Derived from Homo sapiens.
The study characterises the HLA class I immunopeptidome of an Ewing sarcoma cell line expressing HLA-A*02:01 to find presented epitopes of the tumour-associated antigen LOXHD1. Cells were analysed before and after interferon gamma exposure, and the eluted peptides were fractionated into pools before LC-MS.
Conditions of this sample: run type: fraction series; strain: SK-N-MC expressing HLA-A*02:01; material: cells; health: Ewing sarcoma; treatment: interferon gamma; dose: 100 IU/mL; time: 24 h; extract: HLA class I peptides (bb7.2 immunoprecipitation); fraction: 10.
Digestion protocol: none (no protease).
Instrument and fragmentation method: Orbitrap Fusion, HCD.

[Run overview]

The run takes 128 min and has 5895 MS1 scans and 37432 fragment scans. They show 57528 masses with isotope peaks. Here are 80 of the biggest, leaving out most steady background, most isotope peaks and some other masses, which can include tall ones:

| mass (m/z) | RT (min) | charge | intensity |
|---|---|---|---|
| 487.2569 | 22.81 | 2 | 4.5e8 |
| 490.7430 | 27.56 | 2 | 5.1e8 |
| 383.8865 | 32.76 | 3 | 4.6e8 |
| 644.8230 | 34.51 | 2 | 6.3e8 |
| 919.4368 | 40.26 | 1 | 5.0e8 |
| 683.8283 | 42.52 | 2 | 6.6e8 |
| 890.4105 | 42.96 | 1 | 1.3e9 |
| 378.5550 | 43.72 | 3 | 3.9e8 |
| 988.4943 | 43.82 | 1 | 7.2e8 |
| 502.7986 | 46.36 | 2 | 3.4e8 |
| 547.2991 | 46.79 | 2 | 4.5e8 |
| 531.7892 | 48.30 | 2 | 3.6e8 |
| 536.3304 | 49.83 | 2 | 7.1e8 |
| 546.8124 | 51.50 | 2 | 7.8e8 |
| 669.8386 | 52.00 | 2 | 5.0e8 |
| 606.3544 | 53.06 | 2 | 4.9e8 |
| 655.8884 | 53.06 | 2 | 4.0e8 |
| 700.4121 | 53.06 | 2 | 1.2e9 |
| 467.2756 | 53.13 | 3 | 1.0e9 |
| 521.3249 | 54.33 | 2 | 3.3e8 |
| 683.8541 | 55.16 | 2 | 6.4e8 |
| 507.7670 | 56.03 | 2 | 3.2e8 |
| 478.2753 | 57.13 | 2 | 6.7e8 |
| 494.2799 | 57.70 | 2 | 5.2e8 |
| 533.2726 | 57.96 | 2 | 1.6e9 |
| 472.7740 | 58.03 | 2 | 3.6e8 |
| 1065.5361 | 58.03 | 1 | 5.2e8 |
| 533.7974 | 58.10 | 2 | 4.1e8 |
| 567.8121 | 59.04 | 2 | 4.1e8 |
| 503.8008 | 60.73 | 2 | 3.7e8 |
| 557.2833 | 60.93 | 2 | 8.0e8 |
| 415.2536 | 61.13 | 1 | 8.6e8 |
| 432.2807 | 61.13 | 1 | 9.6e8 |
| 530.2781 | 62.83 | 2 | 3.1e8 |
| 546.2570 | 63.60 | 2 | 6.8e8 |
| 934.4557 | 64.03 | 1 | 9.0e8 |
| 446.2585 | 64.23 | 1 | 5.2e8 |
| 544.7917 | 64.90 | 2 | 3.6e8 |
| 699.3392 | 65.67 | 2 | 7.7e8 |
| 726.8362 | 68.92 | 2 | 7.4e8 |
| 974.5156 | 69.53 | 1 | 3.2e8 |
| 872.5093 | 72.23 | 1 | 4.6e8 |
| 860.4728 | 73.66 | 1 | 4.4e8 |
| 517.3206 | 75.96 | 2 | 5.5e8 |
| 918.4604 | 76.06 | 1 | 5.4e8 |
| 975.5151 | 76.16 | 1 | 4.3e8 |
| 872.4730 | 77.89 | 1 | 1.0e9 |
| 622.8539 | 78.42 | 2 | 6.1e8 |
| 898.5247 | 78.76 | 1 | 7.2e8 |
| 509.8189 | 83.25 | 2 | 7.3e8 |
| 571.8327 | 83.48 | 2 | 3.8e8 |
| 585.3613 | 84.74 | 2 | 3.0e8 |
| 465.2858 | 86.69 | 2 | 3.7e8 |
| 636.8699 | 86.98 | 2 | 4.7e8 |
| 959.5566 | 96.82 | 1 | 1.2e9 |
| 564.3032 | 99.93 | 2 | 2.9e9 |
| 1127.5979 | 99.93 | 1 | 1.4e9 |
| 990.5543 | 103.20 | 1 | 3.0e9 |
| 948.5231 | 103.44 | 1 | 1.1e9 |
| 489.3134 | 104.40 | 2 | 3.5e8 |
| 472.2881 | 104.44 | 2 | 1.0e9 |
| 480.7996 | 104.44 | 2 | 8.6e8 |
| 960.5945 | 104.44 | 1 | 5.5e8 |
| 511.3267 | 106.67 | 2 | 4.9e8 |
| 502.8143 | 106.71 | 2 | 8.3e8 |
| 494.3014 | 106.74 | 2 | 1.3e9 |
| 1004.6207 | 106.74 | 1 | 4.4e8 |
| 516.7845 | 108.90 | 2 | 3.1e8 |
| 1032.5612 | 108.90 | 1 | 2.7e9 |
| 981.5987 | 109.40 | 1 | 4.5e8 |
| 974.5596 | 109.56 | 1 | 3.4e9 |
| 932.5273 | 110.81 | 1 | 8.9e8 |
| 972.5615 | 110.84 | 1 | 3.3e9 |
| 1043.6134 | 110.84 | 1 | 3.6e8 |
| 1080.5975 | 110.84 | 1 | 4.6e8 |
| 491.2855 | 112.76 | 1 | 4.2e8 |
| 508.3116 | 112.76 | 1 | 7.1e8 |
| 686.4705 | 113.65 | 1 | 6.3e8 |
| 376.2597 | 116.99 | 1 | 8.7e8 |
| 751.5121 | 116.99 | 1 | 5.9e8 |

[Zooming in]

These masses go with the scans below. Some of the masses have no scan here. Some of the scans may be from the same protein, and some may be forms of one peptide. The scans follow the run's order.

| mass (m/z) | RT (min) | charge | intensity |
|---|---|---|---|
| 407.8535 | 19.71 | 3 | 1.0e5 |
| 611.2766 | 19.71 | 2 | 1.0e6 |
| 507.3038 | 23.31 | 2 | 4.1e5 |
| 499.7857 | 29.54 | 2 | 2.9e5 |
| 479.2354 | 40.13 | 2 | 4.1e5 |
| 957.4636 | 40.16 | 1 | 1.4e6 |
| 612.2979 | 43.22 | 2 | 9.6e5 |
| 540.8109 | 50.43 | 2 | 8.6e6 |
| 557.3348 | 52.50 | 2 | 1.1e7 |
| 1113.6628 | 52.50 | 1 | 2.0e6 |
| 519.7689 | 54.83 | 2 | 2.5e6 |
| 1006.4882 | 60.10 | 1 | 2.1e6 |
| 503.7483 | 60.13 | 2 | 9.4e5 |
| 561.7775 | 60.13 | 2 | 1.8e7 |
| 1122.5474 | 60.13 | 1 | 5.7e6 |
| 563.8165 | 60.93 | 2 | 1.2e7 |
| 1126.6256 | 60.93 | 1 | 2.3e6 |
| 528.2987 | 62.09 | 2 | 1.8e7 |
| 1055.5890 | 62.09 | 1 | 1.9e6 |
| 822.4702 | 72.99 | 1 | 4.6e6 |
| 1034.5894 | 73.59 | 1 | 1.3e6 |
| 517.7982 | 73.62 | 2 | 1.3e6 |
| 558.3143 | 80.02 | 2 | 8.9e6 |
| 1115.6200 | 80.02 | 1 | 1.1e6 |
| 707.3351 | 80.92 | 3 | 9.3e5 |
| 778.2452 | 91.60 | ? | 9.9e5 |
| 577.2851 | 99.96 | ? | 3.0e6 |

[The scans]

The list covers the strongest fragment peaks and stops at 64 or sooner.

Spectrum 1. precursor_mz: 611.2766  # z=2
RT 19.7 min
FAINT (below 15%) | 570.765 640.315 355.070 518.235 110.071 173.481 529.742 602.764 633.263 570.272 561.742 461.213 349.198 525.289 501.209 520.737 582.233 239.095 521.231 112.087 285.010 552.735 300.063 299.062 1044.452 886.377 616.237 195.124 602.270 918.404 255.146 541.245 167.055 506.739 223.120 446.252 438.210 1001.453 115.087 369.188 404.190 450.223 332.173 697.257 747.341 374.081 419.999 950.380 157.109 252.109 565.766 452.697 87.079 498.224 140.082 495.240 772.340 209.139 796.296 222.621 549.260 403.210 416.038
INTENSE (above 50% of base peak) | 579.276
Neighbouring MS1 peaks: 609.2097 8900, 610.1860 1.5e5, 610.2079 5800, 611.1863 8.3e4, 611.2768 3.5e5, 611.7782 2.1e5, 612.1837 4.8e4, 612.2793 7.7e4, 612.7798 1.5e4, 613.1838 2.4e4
Fragment assignments: 255.146 (y(2)) | 369.188 (y(3)) | 525.289 (y(4)) | 640.315 (y(5)) | 918.404 (y(7)) | 582.233 (b(4)) | 697.257 (b(5)) | 552.735 (b(8)^2) | 403.210 (b(3)-64) | 518.235 (b(4)-64) | 633.263 (b(5)-64) | 950.380 (b(7)-17) | 579.276 (precursor-64^2) | 602.270 (precursor-18^2) | 602.764 (precursor-17^2) | 110.071 (immonium H) | 112.087 (immonium R-17)
Peptide: RM[Oxidation]YDDRNHV
Assignment confidence: 99%
Protein: Cyclin-D-binding Myb-like transcription factor 1 (DMTF1, Q9Y222)

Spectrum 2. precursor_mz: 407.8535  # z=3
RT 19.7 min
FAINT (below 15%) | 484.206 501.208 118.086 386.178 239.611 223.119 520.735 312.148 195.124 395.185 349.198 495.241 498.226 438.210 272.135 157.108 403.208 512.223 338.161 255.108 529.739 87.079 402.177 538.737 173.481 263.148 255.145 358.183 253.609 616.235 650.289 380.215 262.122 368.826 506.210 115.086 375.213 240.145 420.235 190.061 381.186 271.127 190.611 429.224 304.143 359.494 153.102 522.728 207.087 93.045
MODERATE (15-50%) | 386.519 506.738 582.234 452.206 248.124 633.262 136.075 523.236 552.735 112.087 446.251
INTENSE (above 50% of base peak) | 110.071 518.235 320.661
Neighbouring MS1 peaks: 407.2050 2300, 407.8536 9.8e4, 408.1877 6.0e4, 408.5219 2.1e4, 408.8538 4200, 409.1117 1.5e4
The same neutral mass as scan 1, at another charge and at about the same time. Recurring here: that scan's b(4), b(8)^2 and y(2).
Fragment assignments: 118.086 (y(1)) | 255.145 (y(2)) | 263.148 (y(4)^2) | 320.661 (y(5)^2) | 304.143 (b(2)) | 582.234 (b(4)) | 484.206 (b(7)^2) | 552.735 (b(8)^2) | 312.148 (y(5)-17^2) | 240.145 (b(2)-64) | 403.208 (b(3)-64) | 518.235 (b(4)-64) | 633.262 (b(5)-64) | 386.519 (precursor-64^3) | 402.177 (precursor-17^3) | 386.178 (internal-DRN) | 501.208 (internal-DDRN) | 523.236 (internal-DRNH) | 110.071 (immonium H) | 112.087 (immonium R-17) | 136.075 (immonium Y)
Peptide: RM[Oxidation]YDDRNHV
Assignment confidence: 99%
Protein: Cyclin-D-binding Myb-like transcription factor 1 (DMTF1, Q9Y222)

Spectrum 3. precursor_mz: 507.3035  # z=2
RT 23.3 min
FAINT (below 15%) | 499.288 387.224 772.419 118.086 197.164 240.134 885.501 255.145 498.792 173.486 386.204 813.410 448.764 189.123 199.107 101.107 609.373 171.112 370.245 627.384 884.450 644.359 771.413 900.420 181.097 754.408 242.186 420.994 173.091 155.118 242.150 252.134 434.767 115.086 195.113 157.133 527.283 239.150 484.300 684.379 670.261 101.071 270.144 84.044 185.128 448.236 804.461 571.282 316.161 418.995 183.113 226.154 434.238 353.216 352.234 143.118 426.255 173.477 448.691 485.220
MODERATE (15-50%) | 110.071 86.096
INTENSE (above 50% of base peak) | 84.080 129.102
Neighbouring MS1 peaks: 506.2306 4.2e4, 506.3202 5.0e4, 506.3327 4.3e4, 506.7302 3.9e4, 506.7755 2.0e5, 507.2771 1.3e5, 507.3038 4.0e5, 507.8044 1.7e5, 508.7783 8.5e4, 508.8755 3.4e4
Fragment assignments: 118.086 (y(1)) | 189.123 (y(2)) | 387.224 (y(4)) | 644.359 (y(6)) | 772.419 (y(7)) | 885.501 (y(8)) | 242.186 (b(2)) | 370.245 (b(3)) | 627.384 (b(5)) | 448.764 (b(8)^2) | 171.112 (y(2)-18) | 754.408 (y(7)-18) | 352.234 (b(3)-18) | 353.216 (b(3)-17) | 609.373 (b(5)-18) | 101.107 (a(1)) | 498.792 (precursor-17^2) | 252.134 (internal-PTA-18) | 270.144 (internal-PTA) | 386.204 (internal-QKE) | 499.288 (internal-IQKE) | 84.044 (immonium E-18) | 84.080 (immonium K-17) | 86.096 (immonium L/I) | 101.071 (immonium Q)
Peptide: KIQKEPTAV
Assignment confidence: 99%
Protein: HEAT repeat-containing protein 1 (HEATR1, Q9H583)

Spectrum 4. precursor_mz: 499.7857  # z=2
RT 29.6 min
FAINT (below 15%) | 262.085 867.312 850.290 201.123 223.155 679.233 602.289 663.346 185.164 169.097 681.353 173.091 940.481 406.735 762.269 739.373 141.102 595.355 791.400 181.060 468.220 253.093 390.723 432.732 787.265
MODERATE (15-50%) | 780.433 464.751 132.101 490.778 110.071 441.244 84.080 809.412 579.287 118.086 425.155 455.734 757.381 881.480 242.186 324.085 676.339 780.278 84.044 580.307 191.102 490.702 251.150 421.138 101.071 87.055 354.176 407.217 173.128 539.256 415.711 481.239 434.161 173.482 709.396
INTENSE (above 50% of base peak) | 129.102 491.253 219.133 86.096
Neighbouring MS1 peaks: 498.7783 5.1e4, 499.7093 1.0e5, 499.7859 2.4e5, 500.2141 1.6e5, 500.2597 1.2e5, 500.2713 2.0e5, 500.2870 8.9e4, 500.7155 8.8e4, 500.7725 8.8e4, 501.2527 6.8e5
Fragment assignments: 118.086 (y(1)) | 219.133 (y(2)) | 757.381 (y(8)) | 242.186 (b(2)) | 595.355 (b(6)) | 709.396 (b(7)) | 780.433 (b(8)) | 390.723 (b(8)^2) | 881.480 (b(9)) | 441.244 (b(9)^2) | 201.123 (y(2)-18) | 739.373 (y(8)-18) | 432.732 (b(9)-17^2) | 490.778 (precursor-18^2) | 354.176 (internal-PAGQ) | 468.220 (internal-PAGQN) | 539.256 (internal-PAGQNA) | 84.044 (immonium Q-17) | 84.080 (immonium K-17) | 86.096 (immonium L/I) | 87.055 (immonium N) | 101.071 (immonium Q)
Peptide: KLPAGQNATV
Assignment confidence: 99%
Protein: DNA-directed RNA polymerase III subunit RPC2 (POLR3B, Q9NW08)
Probable co-eluting peptide: HLTEVTQTA/2 at m/z 500.26, with 191.102 (y(2)) | 251.150 (b(2)) | 481.239 (b(4)) | 580.307 (b(5)) | 681.353 (b(6)) | 809.412 (b(7))

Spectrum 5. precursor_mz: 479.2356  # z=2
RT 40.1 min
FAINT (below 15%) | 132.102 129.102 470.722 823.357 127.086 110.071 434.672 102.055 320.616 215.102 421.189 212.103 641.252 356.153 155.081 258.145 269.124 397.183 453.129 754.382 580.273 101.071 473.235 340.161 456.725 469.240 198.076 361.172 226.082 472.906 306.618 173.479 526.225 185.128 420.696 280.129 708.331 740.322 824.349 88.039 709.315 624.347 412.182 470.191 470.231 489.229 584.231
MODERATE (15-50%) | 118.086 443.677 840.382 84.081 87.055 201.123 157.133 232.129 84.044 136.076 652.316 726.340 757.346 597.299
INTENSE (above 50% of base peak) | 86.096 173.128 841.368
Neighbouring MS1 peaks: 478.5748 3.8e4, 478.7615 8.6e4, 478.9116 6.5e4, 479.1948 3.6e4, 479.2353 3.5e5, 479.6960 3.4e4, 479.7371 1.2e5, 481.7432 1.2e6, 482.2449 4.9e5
Fragment assignments: 118.086 (y(1)) | 232.129 (y(2)) | 361.172 (y(3)) | 489.229 (y(4)) | 757.346 (y(7)) | 201.123 (b(2)) | 258.145 (b(3)) | 469.240 (b(5)) | 597.299 (b(6)) | 726.340 (b(7)) | 840.382 (b(8)) | 215.102 (y(2)-17) | 740.322 (y(7)-17) | 580.273 (b(6)-17) | 708.331 (b(7)-18) | 709.315 (b(7)-17) | 823.357 (b(8)-17) | 173.128 (a(2)) | 470.231 (precursor-18^2) | 470.722 (precursor-17^2) | 127.086 (internal-GP-28) | 155.081 (internal-GP) | 212.103 (internal-PN) | 269.124 (internal-GPN) | 340.161 (internal-PNQ) | 397.183 (internal-GPNQ) | 84.044 (immonium E-18) | 86.096 (immonium L/I) | 87.055 (immonium N) | 101.071 (immonium Q) | 102.055 (immonium E)
Peptide: SLGPNQENV
Assignment confidence: 99%
Protein: Cordon-bleu protein-like 1 (COBLL1, Q53SF7)

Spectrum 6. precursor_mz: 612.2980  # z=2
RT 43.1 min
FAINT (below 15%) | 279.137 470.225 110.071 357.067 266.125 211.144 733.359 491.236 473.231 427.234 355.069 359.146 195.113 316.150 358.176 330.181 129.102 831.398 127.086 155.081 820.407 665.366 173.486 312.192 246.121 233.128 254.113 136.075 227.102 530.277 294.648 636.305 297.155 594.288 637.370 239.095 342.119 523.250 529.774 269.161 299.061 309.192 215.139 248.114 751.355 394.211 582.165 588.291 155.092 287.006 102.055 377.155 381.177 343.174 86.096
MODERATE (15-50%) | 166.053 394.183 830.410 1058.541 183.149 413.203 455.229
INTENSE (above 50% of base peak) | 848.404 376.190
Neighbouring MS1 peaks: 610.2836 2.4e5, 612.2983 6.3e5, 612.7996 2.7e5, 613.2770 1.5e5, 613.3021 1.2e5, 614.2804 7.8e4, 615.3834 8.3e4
Fragment assignments: 166.053 (y(1)) | 279.137 (y(2)) | 376.190 (y(3)) | 636.305 (y(5)) | 733.359 (y(6)) | 830.410 (y(7)) | 266.125 (b(2)) | 394.183 (b(3)) | 491.236 (b(4)) | 588.291 (b(5)) | 294.648 (b(5)^2) | 343.174 (b(6)^2) | 848.404 (b(7)) | 473.231 (b(8)^2) | 1058.541 (b(9)) | 529.774 (b(9)^2) | 102.055 (y(1)-64) | 215.139 (y(2)-64) | 312.192 (y(3)-64) | 358.176 (y(3)-18) | 248.114 (b(2)-18) | 377.155 (b(3)-17) | 820.407 (a(7)) | 183.149 (internal-PL-28) | 195.113 (internal-PP) | 211.144 (internal-PL) | 455.229 (internal-PPPY) | 665.366 (internal-PPPYPL) | 86.096 (immonium L/I) | 110.071 (immonium H) | 136.075 (immonium Y) | 530.277 (b(9)^2 13C)
Peptide: HQQPPPYPLM[Oxidation]
Assignment confidence: 99%
Protein: SWI/SNF complex subunit SMARCC1 (SMARCC1, Q92922)

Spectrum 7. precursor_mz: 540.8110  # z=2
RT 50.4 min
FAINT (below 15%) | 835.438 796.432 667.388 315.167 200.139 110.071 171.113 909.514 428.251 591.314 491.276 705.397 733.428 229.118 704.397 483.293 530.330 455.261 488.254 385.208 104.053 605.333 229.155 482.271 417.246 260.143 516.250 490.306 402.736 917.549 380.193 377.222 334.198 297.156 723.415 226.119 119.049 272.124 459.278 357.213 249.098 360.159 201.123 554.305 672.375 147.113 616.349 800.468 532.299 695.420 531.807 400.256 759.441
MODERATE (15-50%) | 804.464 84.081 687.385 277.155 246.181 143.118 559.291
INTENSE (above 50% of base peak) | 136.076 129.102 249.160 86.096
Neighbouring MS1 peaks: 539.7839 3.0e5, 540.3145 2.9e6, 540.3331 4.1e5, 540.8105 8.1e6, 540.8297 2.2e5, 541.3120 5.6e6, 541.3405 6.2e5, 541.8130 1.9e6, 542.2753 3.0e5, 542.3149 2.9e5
Fragment assignments: 246.181 (y(2)) | 377.222 (y(3)) | 490.306 (y(4)) | 605.333 (y(5)) | 733.428 (y(6)) | 804.464 (y(7)) | 402.736 (y(7)^2) | 917.549 (y(8)) | 459.278 (y(8)^2) | 277.155 (b(2)) | 591.314 (b(5)) | 704.397 (b(6)) | 835.438 (b(7)) | 482.271 (b(8)^2) | 229.155 (y(2)-17) | 249.160 (a(2)) | 531.807 (precursor-18^2) | 532.299 (precursor-17^2) | 200.139 (internal-AK) | 201.123 (internal-DL-28) | 229.118 (internal-DL) | 260.143 (internal-MK) | 315.167 (internal-AKD) | 357.213 (internal-KDL) | 360.159 (internal-DLM) | 428.251 (internal-IAKD) | 488.254 (internal-KDLM) | 84.081 (immonium K-17) | 86.096 (immonium L/I) | 104.053 (immonium M) | 136.076 (immonium Y)
Peptide: YIAKDLMKV
Assignment confidence: 99%
Protein: HEAT repeat-containing protein 1 (HEATR1, Q9H583)
Probable co-eluting peptide: AVIEHLERL/2 at m/z 540.31, with 171.113 (b(2)) | 417.246 (y(3)) | 530.330 (y(4)) | 667.388 (y(5)) | 796.432 (y(6)) | 909.514 (y(7))

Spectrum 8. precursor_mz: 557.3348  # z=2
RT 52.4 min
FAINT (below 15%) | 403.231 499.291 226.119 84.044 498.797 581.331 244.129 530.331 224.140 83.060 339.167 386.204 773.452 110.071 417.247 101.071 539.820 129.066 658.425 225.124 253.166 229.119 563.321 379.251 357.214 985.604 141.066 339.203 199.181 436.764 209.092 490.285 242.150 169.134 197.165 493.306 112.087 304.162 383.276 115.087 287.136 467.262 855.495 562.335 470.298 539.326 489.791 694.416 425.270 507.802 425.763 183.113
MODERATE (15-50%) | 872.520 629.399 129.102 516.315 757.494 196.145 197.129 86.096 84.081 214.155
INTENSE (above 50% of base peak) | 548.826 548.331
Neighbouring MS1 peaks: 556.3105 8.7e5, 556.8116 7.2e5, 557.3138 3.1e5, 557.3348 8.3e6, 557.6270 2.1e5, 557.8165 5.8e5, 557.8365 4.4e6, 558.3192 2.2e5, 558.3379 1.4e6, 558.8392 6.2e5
Fragment assignments: 403.231 (y(3)) | 516.315 (y(4)) | 629.399 (y(5)) | 757.494 (y(6)) | 379.251 (y(6)^2) | 872.520 (y(7)) | 436.764 (y(7)^2) | 985.604 (y(8)) | 493.306 (y(8)^2) | 242.150 (b(2)) | 498.797 (b(8)^2) | 229.119 (y(2)-18) | 386.204 (y(3)-17) | 499.291 (y(4)-17) | 855.495 (y(7)-17) | 224.140 (b(2)-18) | 225.124 (b(2)-17) | 339.167 (b(3)-18) | 467.262 (b(4)-18) | 581.331 (b(5)-17) | 694.416 (b(6)-17) | 425.270 (b(7)-18^2) | 425.763 (b(7)-17^2) | 489.791 (b(8)-18^2) | 490.285 (b(8)-17^2) | 101.071 (a(1)) | 214.155 (a(2)) | 548.331 (precursor-18^2) | 548.826 (precursor-17^2) | 244.129 (internal-DK) | 357.214 (internal-LDK) | 383.276 (internal-LIR) | 470.298 (internal-LDKL) | 84.044 (immonium E-18) | 84.081 (immonium K-17) | 86.096 (immonium L/I) | 112.087 (immonium R-17)
Peptide: QLDKLIREV
Assignment confidence: 99%
Protein: Zinc transporter 6 (SLC30A6, Q6NXT4)

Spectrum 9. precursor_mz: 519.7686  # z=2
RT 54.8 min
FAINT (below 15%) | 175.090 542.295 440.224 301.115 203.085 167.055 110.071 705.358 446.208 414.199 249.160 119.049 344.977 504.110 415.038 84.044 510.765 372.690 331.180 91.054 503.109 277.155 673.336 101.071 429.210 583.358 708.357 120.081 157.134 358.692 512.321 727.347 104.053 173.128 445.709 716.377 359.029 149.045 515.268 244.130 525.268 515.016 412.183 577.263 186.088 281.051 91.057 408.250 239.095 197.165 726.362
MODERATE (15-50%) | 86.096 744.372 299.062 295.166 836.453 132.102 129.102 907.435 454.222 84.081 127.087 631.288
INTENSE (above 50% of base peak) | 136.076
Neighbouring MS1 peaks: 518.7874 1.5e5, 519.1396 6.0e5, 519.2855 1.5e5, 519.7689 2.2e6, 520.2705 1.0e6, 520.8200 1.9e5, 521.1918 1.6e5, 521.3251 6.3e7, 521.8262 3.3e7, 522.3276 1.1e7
Fragment assignments: 132.102 (y(1)) | 295.166 (y(2)) | 408.250 (y(3)) | 708.357 (y(6)) | 836.453 (y(7)) | 203.085 (b(2)) | 331.180 (b(3)) | 446.208 (b(4)) | 631.288 (b(6)) | 744.372 (b(7)) | 372.690 (b(7)^2) | 907.435 (b(8)) | 454.222 (b(8)^2) | 277.155 (y(2)-18) | 726.362 (b(7)-18) | 727.347 (b(7)-17) | 445.709 (b(8)-17^2) | 175.090 (a(2)) | 716.377 (a(7)) | 510.765 (precursor-18^2) | 186.088 (internal-GQ) | 244.130 (internal-KD) | 301.115 (internal-DGQ) | 414.199 (internal-DGQL) | 429.210 (internal-KDGQ) | 84.044 (immonium Q-17) | 84.081 (immonium K-17) | 86.096 (immonium L/I) | 101.071 (immonium Q) | 104.053 (immonium M) | 136.076 (immonium Y)
Peptide: AMKDGQLYL
Assignment confidence: 99%
Protein: Porphobilinogen deaminase (HMBS, P08397)

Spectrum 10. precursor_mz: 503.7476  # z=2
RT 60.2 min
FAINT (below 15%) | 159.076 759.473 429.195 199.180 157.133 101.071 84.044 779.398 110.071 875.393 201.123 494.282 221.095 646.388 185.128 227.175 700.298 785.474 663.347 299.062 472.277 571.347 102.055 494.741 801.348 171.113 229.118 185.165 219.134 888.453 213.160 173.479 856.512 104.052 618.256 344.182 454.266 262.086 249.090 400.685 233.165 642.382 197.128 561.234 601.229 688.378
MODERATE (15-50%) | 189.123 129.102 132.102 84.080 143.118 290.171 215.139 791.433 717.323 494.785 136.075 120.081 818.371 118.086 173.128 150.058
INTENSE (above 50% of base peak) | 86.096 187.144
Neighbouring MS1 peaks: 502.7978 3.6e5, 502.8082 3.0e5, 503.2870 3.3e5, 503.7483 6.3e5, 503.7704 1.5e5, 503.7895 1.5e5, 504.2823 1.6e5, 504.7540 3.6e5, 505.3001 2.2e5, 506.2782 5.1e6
Fragment assignments: 132.102 (y(1)) | 189.123 (y(2)) | 290.171 (y(3)) | 185.128 (b(2)) | 561.234 (b(5)) | 618.256 (b(6)) | 717.323 (b(7)) | 818.371 (b(8)) | 875.393 (b(9)) | 171.113 (y(2)-18) | 601.229 (b(6)-17) | 700.298 (b(7)-17) | 801.348 (b(8)-17) | 157.133 (a(2)) | 494.741 (precursor-18^2) | 86.096 (immonium L/I) | 104.052 (immonium M)
Peptide: ALM[Oxidation]NDGVTGL
Assignment confidence: 99%
Protein: VWFA and cache domain-containing protein 1 (CACHD1, Q5VU97)

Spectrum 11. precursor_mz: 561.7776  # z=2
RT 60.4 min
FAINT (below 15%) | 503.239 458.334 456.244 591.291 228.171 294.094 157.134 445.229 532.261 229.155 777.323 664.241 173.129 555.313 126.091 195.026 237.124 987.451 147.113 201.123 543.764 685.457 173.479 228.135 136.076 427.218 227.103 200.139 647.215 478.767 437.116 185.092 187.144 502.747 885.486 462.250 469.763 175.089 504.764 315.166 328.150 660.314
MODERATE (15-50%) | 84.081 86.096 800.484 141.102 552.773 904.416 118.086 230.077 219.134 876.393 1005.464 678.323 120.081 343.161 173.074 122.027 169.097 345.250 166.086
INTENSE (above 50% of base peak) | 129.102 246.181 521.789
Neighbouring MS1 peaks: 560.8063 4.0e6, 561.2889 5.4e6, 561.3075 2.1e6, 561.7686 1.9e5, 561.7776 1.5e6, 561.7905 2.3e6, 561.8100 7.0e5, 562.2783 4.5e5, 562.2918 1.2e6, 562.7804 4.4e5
Fragment assignments: 118.086 (y(1)) | 219.134 (y(2)) | 445.229 (y(4)) | 532.261 (y(5)) | 462.250 (b(3)) | 591.291 (b(4)) | 678.323 (b(5)) | 904.416 (b(7)) | 1005.464 (b(8)) | 503.239 (b(8)^2) | 201.123 (y(2)-18) | 427.218 (y(4)-18) | 660.314 (b(5)-18) | 987.451 (b(8)-18) | 552.773 (precursor-18^2) | 328.150 (internal-PET) | 84.081 (immonium K-17) | 120.081 (immonium F)
Peptide: KFWESPETV
Assignment confidence: 99%
Protein: SWI/SNF complex subunit SMARCC1 (SMARCC1, Q92922)

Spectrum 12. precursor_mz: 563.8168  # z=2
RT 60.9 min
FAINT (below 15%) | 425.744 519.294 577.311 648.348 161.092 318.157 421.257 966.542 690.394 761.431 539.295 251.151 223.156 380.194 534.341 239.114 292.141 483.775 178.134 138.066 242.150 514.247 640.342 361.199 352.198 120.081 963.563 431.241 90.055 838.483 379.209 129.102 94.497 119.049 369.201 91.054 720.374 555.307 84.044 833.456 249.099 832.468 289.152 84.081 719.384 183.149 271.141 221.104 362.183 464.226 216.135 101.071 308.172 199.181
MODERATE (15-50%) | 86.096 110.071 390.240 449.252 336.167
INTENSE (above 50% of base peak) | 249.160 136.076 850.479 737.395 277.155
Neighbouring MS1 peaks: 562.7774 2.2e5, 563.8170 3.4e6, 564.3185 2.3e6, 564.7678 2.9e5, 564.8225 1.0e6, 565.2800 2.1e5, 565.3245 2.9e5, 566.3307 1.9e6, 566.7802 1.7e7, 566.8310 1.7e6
Fragment assignments: 90.055 (y(1)) | 161.092 (y(2)) | 289.152 (y(3)) | 539.295 (y(5)) | 640.342 (y(6)) | 737.395 (y(7)) | 369.201 (y(7)^2) | 850.479 (y(8)) | 425.744 (y(8)^2) | 963.563 (y(9)) | 277.155 (b(2)) | 390.240 (b(3)) | 838.483 (b(7)) | 966.542 (b(8)) | 483.775 (b(8)^2) | 519.294 (b(9)^2) | 271.141 (y(3)-18) | 719.384 (y(7)-18) | 720.374 (y(7)-17) | 832.468 (y(8)-18) | 833.456 (y(8)-17) | 249.160 (a(2)) | 555.307 (precursor-17^2) | 221.104 (internal-TH-18) | 223.156 (internal-HI-28) | 239.114 (internal-TH) | 242.150 (internal-IQ) | 251.151 (internal-HI) | 318.157 (internal-PTH-18) | 336.167 (internal-PTH) | 352.198 (internal-THI) | 379.209 (internal-HIQ) | 449.252 (internal-LPTH) | 577.311 (internal-PTHIQ) | 648.348 (internal-PTHIQA) | 84.044 (immonium Q-17) | 86.096 (immonium L/I) | 101.071 (immonium Q) | 110.071 (immonium H) | 136.076 (immonium Y)
Peptide: YILPTHIQAA
Assignment confidence: 99%
Protein: Carnitine O-palmitoyltransferase 1, liver isoform (CPT1A, P50416)

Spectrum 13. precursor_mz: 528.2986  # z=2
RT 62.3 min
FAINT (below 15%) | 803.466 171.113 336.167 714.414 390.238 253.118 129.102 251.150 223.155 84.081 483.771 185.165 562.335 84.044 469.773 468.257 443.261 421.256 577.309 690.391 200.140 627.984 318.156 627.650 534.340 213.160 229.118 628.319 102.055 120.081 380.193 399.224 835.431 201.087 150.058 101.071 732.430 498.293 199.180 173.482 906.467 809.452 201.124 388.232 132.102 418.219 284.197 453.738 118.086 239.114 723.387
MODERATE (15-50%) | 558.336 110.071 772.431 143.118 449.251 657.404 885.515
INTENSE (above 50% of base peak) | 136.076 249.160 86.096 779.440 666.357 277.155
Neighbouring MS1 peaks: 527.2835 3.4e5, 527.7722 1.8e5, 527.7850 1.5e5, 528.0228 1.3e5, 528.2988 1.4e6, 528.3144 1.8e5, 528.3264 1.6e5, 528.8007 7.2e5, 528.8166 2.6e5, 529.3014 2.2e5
Relative to scan 12, the neutral mass is about 71.04 Da lighter. Recurring here: that scan's b(2), b(3) and b(8)^2. Shifted by that mass: scan 12's y(5) to 468.257 (y(4) here), y(7) to 666.357 (y(6) here), y(8) to 779.440 (y(7) here).
Fragment assignments: 468.257 (y(4)) | 666.357 (y(6)) | 779.440 (y(7)) | 277.155 (b(2)) | 390.238 (b(3)) | 483.771 (b(8)^2) | 201.087 (y(2)-17) | 249.160 (a(2)) | 223.155 (internal-HI-28) | 239.114 (internal-TH) | 251.150 (internal-HI) | 318.156 (internal-PTH-18) | 336.167 (internal-PTH) | 449.251 (internal-LPTH) | 577.309 (internal-PTHIQ) | 84.044 (immonium Q-17) | 86.096 (immonium L/I) | 101.071 (immonium Q) | 110.071 (immonium H) | 136.076 (immonium Y)
Peptide: YILPTHIQA
Assignment confidence: 98%
Protein: Carnitine O-palmitoyltransferase 1, liver isoform (CPT1A, P50416)

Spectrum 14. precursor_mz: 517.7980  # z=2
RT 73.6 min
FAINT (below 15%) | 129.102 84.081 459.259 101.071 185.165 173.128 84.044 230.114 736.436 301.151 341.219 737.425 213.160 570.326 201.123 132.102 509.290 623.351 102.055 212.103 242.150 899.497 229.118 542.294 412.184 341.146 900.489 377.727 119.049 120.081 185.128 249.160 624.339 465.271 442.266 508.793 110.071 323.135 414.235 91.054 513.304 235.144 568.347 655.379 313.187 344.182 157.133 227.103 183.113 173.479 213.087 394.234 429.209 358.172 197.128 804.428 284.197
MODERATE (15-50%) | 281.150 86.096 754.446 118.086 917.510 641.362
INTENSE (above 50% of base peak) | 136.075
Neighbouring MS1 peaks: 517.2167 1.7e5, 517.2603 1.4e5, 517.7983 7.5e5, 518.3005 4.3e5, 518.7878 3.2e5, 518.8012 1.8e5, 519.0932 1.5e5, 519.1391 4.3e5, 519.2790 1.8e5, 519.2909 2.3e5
Fragment assignments: 118.086 (y(1)) | 281.150 (y(2)) | 394.234 (y(3)) | 465.271 (y(4)) | 213.160 (b(2)) | 341.219 (b(3)) | 442.266 (b(4)) | 570.326 (b(5)) | 641.362 (b(6)) | 754.446 (b(7)) | 917.510 (b(8)) | 804.428 (y(7)-18) | 623.351 (b(6)-18) | 624.339 (b(6)-17) | 736.436 (b(7)-18) | 737.425 (b(7)-17) | 899.497 (b(8)-18) | 900.489 (b(8)-17) | 185.165 (a(2)) | 508.793 (precursor-18^2) | 509.290 (precursor-17^2) | 157.133 (internal-AL-28) | 185.128 (internal-AL) | 212.103 (internal-QT-18) | 230.114 (internal-QT) | 242.150 (internal-LQ) | 301.151 (internal-TQA) | 313.187 (internal-QAL) | 358.172 (internal-QTQ) | 414.235 (internal-TQAL) | 429.209 (internal-QTQA) | 84.044 (immonium Q-17) | 86.096 (immonium L/I) | 101.071 (immonium Q) | 136.075 (immonium Y)
Peptide: VLQTQALYV
Assignment confidence: 99%
Protein: HEAT repeat-containing protein 1 (HEATR1, Q9H583)

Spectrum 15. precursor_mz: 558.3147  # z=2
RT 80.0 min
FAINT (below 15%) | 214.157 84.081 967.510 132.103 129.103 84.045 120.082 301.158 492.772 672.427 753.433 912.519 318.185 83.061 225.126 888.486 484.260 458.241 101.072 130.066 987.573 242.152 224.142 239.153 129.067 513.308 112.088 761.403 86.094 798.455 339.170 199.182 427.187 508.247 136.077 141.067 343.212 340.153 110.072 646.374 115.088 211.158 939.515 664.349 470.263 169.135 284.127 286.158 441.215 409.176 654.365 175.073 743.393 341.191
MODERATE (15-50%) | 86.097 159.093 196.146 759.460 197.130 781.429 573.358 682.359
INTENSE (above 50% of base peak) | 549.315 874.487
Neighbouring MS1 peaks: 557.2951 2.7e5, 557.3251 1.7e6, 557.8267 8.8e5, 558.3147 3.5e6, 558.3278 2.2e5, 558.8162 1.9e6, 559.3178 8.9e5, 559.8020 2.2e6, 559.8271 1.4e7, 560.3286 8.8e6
Fragment assignments: 132.103 (y(1)) | 318.185 (y(2)) | 573.358 (y(4)) | 672.427 (y(5)) | 759.460 (y(6)) | 874.487 (y(7)) | 987.573 (y(8)) | 242.152 (b(2)) | 798.455 (b(7)) | 492.772 (b(8)^2) | 224.142 (b(2)-18) | 225.126 (b(2)-17) | 339.170 (b(3)-18) | 340.153 (b(3)-17) | 427.187 (b(4)-17) | 682.359 (b(6)-17) | 341.191 (b(6)-18^2) | 781.429 (b(7)-17) | 967.510 (b(8)-17) | 484.260 (b(8)-17^2) | 101.072 (a(1)) | 214.157 (a(2)) | 549.315 (precursor-18^2) | 286.158 (internal-VW) | 343.212 (internal-SVR) | 458.241 (internal-DSVR) | 84.045 (immonium Q-17) | 86.097 (immonium L/I) | 112.088 (immonium R-17) | 159.093 (immonium W)
Peptide: QLDSVRVWL
Assignment confidence: 99%
Protein: SWI/SNF complex subunit SMARCC1 (SMARCC1, Q92922)

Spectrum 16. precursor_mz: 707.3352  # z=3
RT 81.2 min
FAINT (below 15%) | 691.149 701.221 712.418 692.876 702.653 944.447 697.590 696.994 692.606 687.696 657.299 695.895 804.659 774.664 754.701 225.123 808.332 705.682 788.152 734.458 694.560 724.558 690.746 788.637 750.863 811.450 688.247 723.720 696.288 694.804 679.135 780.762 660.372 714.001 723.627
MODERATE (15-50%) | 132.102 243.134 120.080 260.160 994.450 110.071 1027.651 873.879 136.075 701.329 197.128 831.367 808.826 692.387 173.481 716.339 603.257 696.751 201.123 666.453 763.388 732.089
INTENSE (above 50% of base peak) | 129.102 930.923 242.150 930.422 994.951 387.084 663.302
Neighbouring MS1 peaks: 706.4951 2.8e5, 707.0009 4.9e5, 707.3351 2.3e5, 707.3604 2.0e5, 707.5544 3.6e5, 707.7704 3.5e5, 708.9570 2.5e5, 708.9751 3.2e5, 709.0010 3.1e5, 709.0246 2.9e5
Fragment assignments: no assignments
Peptide: unknown

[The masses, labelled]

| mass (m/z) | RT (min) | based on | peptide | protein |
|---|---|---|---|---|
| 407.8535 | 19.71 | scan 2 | RM[Oxidation]YDDRNHV | DMTF1 |
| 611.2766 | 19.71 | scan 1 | RM[Oxidation]YDDRNHV | DMTF1 |
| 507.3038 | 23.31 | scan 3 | KIQKEPTAV | HEATR1 |
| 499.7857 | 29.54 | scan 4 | KLPAGQNATV | POLR3B |
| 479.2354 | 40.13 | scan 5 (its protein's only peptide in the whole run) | SLGPNQENV | COBLL1 (rests on one peptide) |
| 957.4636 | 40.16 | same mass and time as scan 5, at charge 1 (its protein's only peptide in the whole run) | SLGPNQENV | COBLL1 (rests on one peptide) |
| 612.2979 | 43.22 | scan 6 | HQQPPPYPLM[Oxidation] | SMARCC1 |
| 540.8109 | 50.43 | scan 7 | YIAKDLMKV | HEATR1 |
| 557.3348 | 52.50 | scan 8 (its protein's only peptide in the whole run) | QLDKLIREV | SLC30A6 (rests on one peptide) |
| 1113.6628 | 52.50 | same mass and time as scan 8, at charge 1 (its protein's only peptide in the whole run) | QLDKLIREV | SLC30A6 (rests on one peptide) |
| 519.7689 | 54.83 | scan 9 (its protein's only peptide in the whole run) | AMKDGQLYL | HMBS (rests on one peptide) |
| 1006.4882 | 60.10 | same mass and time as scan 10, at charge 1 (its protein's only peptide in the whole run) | ALM[Oxidation]NDGVTGL | CACHD1 (rests on one peptide) |
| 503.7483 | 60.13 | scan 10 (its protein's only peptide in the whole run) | ALM[Oxidation]NDGVTGL | CACHD1 (rests on one peptide) |
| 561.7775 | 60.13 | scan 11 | KFWESPETV | SMARCC1 |
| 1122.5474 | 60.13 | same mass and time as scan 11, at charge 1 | KFWESPETV | SMARCC1 |
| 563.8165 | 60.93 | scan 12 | YILPTHIQAA | CPT1A |
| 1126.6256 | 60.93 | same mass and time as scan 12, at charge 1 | YILPTHIQAA | CPT1A |
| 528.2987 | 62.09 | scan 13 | YILPTHIQA | CPT1A |
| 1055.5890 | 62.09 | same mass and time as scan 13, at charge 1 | YILPTHIQA | CPT1A |
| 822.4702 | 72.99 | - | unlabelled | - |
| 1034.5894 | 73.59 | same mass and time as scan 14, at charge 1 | VLQTQALYV | HEATR1 |
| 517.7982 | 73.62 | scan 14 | VLQTQALYV | HEATR1 |
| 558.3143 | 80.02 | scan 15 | QLDSVRVWL | SMARCC1 |
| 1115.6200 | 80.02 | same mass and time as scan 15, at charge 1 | QLDSVRVWL | SMARCC1 |
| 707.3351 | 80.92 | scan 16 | unlabelled | - |
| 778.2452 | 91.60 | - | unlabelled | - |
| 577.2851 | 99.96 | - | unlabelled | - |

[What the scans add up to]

- Scans 3, 7 and 14: 3 peptides of HEAT repeat-containing protein 1 (HEATR1, Q9H583). These scans cover residues 888-896, 1013-1021 and 1044-1052 of its 2144 residues.
- Scans 6, 11 and 15: 3 peptides of SWI/SNF complex subunit SMARCC1 (SMARCC1, Q92922). These scans cover residues 41-49, 51-59 and 993-1002 of its 1105 residues.
- Scans 12 and 13: 2 peptides of Carnitine O-palmitoyltransferase 1, liver isoform (CPT1A, P50416). These scans cover residues 261-270 of its 773 residues.